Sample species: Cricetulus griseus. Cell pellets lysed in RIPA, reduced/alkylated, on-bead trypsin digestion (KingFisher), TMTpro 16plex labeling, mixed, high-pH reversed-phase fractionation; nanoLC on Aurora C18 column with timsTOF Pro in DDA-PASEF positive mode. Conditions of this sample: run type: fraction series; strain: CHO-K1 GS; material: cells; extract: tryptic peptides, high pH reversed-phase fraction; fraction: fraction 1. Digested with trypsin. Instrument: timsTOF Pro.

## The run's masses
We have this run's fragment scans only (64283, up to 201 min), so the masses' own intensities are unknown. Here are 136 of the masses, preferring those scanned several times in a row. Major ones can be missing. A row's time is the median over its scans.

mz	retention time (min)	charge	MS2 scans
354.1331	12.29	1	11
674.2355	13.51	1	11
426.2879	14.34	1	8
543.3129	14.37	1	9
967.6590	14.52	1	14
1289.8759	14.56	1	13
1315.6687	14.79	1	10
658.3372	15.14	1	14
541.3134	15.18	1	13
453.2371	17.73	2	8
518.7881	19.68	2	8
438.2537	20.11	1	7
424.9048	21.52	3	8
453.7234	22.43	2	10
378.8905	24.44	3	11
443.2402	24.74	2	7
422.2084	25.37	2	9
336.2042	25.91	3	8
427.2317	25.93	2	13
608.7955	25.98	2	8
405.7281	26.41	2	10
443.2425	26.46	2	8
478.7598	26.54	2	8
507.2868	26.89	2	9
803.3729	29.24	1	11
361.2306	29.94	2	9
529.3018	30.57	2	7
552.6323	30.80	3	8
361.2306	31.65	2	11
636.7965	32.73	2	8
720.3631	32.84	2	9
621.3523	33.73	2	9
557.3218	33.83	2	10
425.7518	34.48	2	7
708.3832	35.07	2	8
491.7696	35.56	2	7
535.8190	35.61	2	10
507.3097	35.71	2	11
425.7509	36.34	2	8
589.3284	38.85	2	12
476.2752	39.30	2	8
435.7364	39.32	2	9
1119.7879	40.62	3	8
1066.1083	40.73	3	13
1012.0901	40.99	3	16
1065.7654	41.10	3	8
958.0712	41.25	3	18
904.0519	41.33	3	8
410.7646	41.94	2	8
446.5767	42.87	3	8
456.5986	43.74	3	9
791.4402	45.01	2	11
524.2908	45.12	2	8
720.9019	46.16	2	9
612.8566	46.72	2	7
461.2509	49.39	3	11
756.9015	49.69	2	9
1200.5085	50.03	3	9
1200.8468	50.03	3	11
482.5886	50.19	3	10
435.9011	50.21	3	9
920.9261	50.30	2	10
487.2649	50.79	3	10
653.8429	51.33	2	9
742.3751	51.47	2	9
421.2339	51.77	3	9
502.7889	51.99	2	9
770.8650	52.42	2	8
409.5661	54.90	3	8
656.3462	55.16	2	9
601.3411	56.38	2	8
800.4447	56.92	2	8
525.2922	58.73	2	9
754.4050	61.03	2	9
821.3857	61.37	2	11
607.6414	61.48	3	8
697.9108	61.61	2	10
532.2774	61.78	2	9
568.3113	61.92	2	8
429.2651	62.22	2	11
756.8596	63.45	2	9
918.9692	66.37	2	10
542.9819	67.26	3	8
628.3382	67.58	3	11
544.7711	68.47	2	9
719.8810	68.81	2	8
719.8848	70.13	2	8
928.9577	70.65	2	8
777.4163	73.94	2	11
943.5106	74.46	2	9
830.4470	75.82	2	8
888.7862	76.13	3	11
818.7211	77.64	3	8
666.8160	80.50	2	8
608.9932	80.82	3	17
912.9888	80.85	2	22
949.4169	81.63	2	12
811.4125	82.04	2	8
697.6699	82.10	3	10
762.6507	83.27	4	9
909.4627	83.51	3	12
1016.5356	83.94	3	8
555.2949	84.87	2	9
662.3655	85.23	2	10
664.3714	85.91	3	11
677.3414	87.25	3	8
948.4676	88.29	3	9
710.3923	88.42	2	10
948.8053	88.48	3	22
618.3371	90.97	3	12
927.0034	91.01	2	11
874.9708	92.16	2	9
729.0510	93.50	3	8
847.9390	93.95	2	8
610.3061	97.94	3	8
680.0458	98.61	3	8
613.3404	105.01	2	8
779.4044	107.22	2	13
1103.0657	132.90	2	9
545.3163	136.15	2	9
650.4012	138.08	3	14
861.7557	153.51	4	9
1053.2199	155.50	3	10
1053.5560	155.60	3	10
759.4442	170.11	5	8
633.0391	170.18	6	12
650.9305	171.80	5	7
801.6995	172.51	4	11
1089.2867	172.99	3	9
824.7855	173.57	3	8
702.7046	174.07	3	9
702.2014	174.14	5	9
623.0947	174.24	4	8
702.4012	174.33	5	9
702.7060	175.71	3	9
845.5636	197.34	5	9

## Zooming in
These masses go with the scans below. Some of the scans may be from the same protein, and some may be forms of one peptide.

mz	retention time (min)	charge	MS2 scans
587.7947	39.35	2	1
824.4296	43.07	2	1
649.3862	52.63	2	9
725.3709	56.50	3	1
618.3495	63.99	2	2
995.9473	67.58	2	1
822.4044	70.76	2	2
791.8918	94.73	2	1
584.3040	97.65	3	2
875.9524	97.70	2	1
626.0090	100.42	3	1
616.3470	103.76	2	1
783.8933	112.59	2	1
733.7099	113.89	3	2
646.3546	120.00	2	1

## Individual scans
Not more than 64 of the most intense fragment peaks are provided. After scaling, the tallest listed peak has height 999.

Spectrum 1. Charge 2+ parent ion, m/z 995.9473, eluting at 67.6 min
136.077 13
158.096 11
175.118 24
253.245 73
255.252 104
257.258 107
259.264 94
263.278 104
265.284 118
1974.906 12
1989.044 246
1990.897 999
Peak assignments:
imm. Y: 136.08
y(1): 175.12
parent: 1990.90
Sequence: [TMTpro]-EADQGAYTC[Carbamidomethyl]EAMNAR [0.60]

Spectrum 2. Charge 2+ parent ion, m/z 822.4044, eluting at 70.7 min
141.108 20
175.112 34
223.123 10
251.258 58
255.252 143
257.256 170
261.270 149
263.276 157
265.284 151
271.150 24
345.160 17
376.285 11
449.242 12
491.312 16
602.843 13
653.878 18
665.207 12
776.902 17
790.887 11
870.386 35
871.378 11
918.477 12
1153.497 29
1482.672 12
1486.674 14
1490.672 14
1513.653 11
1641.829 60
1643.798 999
Peak assignments:
a(1): 376.29
b(2): 491.31
y(7): 870.39
b(7): 918.48
y(10): 1153.50
parent: 1643.80
Sequence: [TMTpro]-VSPADSGEYVC[Carbamidomethyl]R [0.90]

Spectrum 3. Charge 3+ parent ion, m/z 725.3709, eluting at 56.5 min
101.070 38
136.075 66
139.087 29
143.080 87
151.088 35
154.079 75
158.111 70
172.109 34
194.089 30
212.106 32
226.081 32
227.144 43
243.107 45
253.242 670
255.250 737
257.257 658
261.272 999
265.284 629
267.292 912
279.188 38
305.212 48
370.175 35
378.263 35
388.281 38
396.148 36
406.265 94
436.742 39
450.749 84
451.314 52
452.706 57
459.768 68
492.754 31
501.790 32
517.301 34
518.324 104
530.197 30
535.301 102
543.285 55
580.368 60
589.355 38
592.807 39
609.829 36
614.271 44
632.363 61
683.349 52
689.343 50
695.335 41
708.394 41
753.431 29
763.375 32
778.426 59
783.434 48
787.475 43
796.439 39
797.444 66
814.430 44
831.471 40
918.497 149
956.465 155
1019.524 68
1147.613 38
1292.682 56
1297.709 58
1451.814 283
Peak assignments:
imm. Q: 101.07
intact tag: 305.21
y(1): 451.31
b(2): 518.32
y(2): 580.37
b(3): 589.36
y(4)-H2O: 778.43
y(4): 796.44
b(5)-NH3: 814.43
b(5): 831.47
b(6): 918.50
y(5): 956.47
b(7): 1019.52
b(8): 1147.61
Sequence: [TMTpro]-NVAQNSTQAC[Carbamidomethyl]SEEK[TMTpro] [0.90]

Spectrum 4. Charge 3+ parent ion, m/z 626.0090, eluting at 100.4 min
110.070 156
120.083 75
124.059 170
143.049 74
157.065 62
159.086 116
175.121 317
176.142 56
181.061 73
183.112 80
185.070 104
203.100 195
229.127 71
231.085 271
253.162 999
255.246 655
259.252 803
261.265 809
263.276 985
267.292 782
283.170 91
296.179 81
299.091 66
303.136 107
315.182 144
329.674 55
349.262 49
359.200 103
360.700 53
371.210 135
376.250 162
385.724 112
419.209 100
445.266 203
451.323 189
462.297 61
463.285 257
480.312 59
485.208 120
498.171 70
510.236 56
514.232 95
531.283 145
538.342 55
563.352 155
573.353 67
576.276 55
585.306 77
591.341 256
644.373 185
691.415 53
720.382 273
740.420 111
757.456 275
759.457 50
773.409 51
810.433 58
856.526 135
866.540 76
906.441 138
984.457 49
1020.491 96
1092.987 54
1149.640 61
Peak assignments:
y(1): 175.12
b(1): 376.25
b(2)-H2O: 445.27
b(2): 463.29
y(4): 531.28
a(3): 563.35
b(3): 591.34
y(5): 644.37
b(4): 720.38
y(6)-NH3: 740.42
y(6): 757.46
b(5)-H2O: 773.41
y(7): 856.53
b(6): 906.44
b(7): 1020.49
Sequence: [TMTpro]-ASQEADNVLILQDR [0.99]

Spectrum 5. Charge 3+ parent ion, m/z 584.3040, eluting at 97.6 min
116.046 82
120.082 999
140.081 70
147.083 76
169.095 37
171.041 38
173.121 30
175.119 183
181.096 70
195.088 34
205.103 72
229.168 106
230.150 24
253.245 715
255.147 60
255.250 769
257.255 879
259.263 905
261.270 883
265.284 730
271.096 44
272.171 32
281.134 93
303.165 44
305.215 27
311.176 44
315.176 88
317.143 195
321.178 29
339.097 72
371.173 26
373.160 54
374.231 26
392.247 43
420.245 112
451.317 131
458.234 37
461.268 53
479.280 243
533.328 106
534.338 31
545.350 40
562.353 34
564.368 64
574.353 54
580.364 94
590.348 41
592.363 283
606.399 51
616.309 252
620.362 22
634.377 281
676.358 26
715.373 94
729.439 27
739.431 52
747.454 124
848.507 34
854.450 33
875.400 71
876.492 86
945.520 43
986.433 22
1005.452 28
Peak assignments:
y(1): 175.12
y(2)-NH3: 255.15
y(2): 272.17
intact tag: 305.22
a(1): 392.25
b(1): 420.25
y(4): 458.23
b(2): 533.33
y(6): 616.31
b(3): 634.38
y(7): 715.37
b(4)-H2O: 729.44
b(4): 747.45
a(5): 848.51
y(8): 875.40
b(5): 876.49
y(9)-H2O: 986.43
Sequence: [TMTpro]-DITLEC[Carbamidomethyl]VSAGEPR [0.99]

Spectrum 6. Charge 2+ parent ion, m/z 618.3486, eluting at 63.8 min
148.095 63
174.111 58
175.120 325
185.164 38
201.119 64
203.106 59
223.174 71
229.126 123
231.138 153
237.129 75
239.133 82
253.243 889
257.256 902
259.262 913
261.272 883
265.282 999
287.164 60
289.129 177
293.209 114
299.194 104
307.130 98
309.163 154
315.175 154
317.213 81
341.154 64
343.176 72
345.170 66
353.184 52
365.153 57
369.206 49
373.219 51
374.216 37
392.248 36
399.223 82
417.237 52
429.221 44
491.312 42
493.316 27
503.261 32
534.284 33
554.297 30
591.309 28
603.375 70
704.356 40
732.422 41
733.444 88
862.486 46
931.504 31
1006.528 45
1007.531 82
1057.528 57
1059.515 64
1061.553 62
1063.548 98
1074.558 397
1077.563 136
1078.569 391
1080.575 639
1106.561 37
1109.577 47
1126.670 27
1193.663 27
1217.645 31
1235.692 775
Peak assignments:
y(1): 175.12
y(3): 374.22
b(1): 392.25
b(2): 491.31
y(4): 503.26
b(4): 733.44
b(5): 862.49
parent: 1235.69
Sequence: [TMTpro]-SVLEEAQR [0.90]

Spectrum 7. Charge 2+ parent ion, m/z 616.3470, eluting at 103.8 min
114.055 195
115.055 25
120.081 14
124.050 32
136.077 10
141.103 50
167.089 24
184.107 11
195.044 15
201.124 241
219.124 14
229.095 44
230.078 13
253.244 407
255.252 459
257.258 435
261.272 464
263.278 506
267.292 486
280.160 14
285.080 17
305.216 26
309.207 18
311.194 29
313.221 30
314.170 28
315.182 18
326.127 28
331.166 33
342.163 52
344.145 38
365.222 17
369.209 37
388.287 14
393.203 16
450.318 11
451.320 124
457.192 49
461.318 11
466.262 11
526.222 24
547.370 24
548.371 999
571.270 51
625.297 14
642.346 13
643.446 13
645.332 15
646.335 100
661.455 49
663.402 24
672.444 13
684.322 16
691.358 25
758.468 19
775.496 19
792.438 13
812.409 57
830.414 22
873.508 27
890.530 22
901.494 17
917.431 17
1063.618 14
Peak assignments:
b(1): 114.06
intact tag: 305.22
a(3): 314.17
b(3): 342.16
int(DID): 344.15
y(1): 451.32
b(4): 457.19
y(2): 548.37
y(3)-H2O: 643.45
y(3): 661.46
b(6): 684.32
y(4)-NH3: 758.47
y(4): 775.50
y(5)-NH3: 873.51
y(5): 890.53
Sequence: [Acetyl]-ADIDNLPK[TMTpro] [0.99]

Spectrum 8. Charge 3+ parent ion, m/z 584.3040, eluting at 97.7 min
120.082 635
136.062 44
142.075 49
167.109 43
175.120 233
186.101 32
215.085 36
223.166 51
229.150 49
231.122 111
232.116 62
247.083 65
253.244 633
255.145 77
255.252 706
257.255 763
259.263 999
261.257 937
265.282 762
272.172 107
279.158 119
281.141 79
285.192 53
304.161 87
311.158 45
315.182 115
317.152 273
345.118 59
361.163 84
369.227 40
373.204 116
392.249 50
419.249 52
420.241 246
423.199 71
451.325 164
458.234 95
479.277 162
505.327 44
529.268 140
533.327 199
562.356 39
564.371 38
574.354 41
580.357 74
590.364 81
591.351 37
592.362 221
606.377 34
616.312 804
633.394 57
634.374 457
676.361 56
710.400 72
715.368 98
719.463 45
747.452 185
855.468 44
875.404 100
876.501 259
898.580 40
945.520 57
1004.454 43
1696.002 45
The same precursor as scan 5 and at about the same time. The peaks in common include that scan's b(4), b(5), y(1), y(2), y(4), y(6), y(7) and y(8).
Peak assignments:
y(1): 175.12
y(2)-NH3: 255.15
y(2): 272.17
a(1): 392.25
b(1): 420.24
y(4): 458.23
a(2): 505.33
y(5): 529.27
b(2): 533.33
a(3): 606.38
y(6): 616.31
b(3): 634.37
y(7): 715.37
a(4): 719.46
b(4): 747.45
y(8): 875.40
b(5): 876.50
y(9): 1004.45
Sequence: [TMTpro]-DITLEC[Carbamidomethyl]VSAGEPR [0.99]

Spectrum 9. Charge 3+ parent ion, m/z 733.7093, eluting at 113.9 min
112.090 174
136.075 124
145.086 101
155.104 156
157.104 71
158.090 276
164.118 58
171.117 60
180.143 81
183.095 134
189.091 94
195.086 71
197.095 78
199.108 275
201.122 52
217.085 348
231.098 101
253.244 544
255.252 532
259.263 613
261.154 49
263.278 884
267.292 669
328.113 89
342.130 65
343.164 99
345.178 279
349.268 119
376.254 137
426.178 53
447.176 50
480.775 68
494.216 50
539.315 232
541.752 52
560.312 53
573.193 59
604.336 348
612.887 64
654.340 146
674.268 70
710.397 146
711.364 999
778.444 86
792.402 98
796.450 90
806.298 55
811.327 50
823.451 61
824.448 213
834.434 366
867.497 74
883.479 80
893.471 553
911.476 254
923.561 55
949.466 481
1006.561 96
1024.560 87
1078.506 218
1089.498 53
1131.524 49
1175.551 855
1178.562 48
Peak assignments:
imm. Y: 136.08
y(1)-NH3: 158.09
int(LS): 201.12
int(TE): 231.10
int(PED): 342.13
b(1): 376.25
int(DTET): 447.18
b(2): 539.32
y(6): 604.34
b(3): 654.34
b(4): 711.36
a(5): 796.45
b(5): 824.45
y(8): 834.43
a(6): 883.48
b(6)-H2O: 893.47
b(6): 911.48
y(9): 949.47
b(7)-H2O: 1006.56
b(7): 1024.56
y(10): 1078.51
y(11): 1175.55
Sequence: [TMTpro]-AYDGLSLPEDTETVTAGR [0.99]

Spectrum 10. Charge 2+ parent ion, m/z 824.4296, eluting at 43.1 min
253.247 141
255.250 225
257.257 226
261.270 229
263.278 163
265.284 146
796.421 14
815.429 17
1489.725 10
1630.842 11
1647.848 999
Peak assignments:
parent-H2O 2+: 815.43
parent: 1647.85
Sequence: [TMTpro]-STQAC[Carbamidomethyl]SEEK[TMTpro] [0.60]

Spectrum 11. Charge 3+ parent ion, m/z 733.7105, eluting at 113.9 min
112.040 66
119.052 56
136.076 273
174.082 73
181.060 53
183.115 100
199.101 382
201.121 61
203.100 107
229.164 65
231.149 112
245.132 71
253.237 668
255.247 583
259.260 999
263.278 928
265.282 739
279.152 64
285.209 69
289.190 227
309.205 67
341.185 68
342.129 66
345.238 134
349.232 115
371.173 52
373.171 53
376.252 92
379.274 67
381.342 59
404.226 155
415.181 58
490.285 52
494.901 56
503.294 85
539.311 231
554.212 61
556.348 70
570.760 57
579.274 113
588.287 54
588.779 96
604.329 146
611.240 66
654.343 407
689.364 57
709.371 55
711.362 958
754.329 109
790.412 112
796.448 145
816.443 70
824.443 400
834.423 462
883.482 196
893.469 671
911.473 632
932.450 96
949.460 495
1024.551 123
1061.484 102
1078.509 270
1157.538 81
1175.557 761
The same precursor as scan 9 and at about the same time. Recurring here: that scan's b(4), b(5), b(6), b(7), y(8), y(9), y(10) and y(11).
Peak assignments:
imm. Y: 136.08
int(PED): 342.13
int(DGLS): 373.17
b(1): 376.25
y(4): 404.23
y(5): 503.29
b(2): 539.31
y(11)-H2O 2+: 579.27
y(11) 2+: 588.29
b(3): 654.34
b(4): 711.36
a(5): 796.45
b(5): 824.44
y(8): 834.42
a(6): 883.48
b(6)-H2O: 893.47
b(6): 911.47
y(9)-NH3: 932.45
y(9): 949.46
b(7): 1024.55
y(10)-NH3: 1061.48
y(10): 1078.51
y(11)-H2O: 1157.54
y(11): 1175.56
Sequence: [TMTpro]-AYDGLSLPEDTETVTAGR [0.99]

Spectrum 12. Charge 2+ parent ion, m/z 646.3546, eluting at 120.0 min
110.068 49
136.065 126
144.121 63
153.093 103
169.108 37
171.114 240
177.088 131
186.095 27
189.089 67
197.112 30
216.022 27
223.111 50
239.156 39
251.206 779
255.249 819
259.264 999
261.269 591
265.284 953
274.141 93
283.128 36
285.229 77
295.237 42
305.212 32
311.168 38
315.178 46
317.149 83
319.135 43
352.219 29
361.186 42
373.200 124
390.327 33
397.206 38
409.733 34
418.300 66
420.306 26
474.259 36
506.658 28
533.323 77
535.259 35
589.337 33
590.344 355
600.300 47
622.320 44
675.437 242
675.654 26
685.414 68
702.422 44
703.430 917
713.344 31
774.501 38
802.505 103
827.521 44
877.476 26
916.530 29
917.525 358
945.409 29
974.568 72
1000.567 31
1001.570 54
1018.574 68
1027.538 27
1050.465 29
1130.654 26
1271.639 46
Peak assignments:
y(2): 177.09
y(3): 274.14
intact tag: 305.21
b(1): 418.30
b(2): 533.32
b(3): 590.34
a(4): 675.44
b(4)-H2O: 685.41
b(4): 703.43
a(5): 774.50
b(5): 802.51
b(6): 917.53
b(7)-H2O: 1000.57
b(7): 1018.57
Sequence: [TMTpro]-LDGLVDTPTG [0.99]

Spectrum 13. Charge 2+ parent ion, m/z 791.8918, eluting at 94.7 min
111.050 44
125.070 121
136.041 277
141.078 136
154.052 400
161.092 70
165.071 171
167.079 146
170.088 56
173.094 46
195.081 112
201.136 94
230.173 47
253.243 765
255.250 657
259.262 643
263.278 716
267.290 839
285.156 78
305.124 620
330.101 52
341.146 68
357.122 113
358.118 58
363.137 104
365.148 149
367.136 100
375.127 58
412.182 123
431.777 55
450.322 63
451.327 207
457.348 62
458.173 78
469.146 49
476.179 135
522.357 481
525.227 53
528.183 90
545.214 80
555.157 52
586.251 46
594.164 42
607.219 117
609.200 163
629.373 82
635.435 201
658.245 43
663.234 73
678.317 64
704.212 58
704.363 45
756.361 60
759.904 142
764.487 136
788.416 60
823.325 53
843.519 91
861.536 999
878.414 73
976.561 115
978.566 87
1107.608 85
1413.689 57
Peak assignments:
a(2): 173.09
b(4)-CH4SO: 412.18
y(1): 451.33
b(4)-H2O: 458.17
b(4): 476.18
y(2): 522.36
b(5): 607.22
y(3): 635.44
b(6)-CH4SO: 658.25
y(4): 764.49
y(5)-H2O: 843.52
y(5): 861.54
y(6): 976.56
y(7): 1107.61
Sequence: [Acetyl]-ASM[Oxidation]QMDPELAK[TMTpro] [0.98]

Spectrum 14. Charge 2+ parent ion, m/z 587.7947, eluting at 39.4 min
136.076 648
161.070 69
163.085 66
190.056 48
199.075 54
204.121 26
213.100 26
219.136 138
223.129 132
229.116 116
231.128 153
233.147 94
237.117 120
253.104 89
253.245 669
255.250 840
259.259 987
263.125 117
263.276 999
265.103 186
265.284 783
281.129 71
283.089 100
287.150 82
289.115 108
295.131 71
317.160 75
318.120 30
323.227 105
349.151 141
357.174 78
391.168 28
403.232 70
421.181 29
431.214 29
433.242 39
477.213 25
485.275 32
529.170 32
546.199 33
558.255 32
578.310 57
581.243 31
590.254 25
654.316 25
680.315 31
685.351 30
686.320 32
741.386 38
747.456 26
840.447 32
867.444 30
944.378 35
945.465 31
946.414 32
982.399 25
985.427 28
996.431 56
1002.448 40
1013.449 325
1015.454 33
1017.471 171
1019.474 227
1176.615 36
Peak assignments: nothing assigned
Sequence: not identified

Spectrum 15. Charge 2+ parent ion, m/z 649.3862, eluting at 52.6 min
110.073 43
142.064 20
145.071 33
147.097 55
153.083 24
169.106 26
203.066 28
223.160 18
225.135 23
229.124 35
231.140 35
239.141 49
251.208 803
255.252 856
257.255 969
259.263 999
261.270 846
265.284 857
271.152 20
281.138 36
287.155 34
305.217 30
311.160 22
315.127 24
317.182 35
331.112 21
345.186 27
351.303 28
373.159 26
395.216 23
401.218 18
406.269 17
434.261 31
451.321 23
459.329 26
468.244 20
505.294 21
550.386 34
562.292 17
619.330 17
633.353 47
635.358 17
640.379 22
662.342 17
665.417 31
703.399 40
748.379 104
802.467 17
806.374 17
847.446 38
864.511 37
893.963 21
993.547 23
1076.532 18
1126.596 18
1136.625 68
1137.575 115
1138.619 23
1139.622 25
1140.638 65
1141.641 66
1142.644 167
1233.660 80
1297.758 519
Peak assignments: nothing assigned
Sequence: no peptide assigned

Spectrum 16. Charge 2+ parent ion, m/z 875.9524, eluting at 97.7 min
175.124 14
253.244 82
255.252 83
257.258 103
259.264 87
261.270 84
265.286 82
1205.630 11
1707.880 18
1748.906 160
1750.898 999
Peak assignments:
parent: 1750.90
Sequence: [TMTpro]-DITLEC[Carbamidomethyl]VSAGEPR [0.60]

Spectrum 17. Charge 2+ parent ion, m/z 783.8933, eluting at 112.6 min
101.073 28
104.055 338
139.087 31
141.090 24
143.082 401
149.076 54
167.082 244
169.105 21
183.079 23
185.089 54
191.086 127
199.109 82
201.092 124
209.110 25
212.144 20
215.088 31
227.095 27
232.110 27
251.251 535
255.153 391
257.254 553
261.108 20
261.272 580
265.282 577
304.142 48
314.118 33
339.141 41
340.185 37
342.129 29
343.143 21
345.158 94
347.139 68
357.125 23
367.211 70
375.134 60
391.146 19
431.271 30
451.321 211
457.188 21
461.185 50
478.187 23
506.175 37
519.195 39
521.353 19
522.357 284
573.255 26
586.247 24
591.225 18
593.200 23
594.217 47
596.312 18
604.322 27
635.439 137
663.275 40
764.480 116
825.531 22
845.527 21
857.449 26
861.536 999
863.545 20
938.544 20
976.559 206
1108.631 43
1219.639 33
Compared with scan 13, the neutral mass is about 16.00 Da lighter. The peaks in common include that scan's y(1), y(2), y(3), y(4), y(5) and y(6). Moved by the same mass: scan 13's b(5) to 591.23.
Peak assignments:
imm. M: 104.06
b(2)-H2O: 183.08
b(3)-H2O: 314.12
int(PEL): 340.19
int(DPE): 342.13
int(SMQ): 347.14
int(QMD): 375.13
int(MQM): 391.15
y(5) 2+: 431.27
y(1): 451.32
int(MQMD): 506.18
y(2): 522.36
b(5): 591.23
y(3): 635.44
y(4): 764.48
y(5): 861.54
y(6): 976.56
Sequence: [Acetyl]-ASMQMDPELAK[TMTpro] [0.99]

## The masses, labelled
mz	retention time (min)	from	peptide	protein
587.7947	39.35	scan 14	unassigned	-
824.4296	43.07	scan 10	[TMTpro]-STQAC[Carbamidomethyl]SEEK[TMTpro] (uncertain)	Isg20l2, if the peptide is right
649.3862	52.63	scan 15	unassigned	-
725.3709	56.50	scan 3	[TMTpro]-NVAQNSTQAC[Carbamidomethyl]SEEK[TMTpro]	Isg20l2
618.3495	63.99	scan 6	[TMTpro]-SVLEEAQR	Osbpl5
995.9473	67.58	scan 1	[TMTpro]-EADQGAYTC[Carbamidomethyl]EAMNAR (uncertain)	Hspg2, if the peptide is right
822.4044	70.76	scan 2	[TMTpro]-VSPADSGEYVC[Carbamidomethyl]R	Hspg2
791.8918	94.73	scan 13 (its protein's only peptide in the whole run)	[Acetyl]-ASM[Oxidation]QMDPELAK[TMTpro]	Aar2 (rests on one peptide)
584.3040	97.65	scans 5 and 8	[TMTpro]-DITLEC[Carbamidomethyl]VSAGEPR	Hspg2
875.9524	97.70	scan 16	[TMTpro]-DITLEC[Carbamidomethyl]VSAGEPR (uncertain)	Hspg2, if the peptide is right
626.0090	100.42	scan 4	[TMTpro]-ASQEADNVLILQDR	Twinkle mtDNA helicase (G3IJ66)
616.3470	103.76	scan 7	[Acetyl]-ADIDNLPK[TMTpro]	a variant or close relative of Nucleosome assembly protein 1-like 1 isoform 1 (A0A061IHW7)
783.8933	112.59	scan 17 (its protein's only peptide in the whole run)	[Acetyl]-ASMQMDPELAK[TMTpro]	Aar2 (rests on one peptide)
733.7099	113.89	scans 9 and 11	[TMTpro]-AYDGLSLPEDTETVTAGR	Hspg2
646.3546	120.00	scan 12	[TMTpro]-LDGLVDTPTG	Nucleosome assembly protein 1-like 1 isoform 1 (A0A061IHW7)

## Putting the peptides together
- Scans 2, 5, 8, 9 and 11: 3 peptides of Basement membrane-specific heparan sulfate proteoglycan core protein (Hspg2, A0A8C2N3A8). These scans cover residues 28-45, 2106-2117 and 3128-3140 of its 4388 residues. Scans 1 and 16 may belong here too.
- Scans 7 and 12: 2 peptides of Nucleosome assembly protein 1-like 1 isoform 1 (H671_1g2981, A0A061IHW7) or of its close relatives.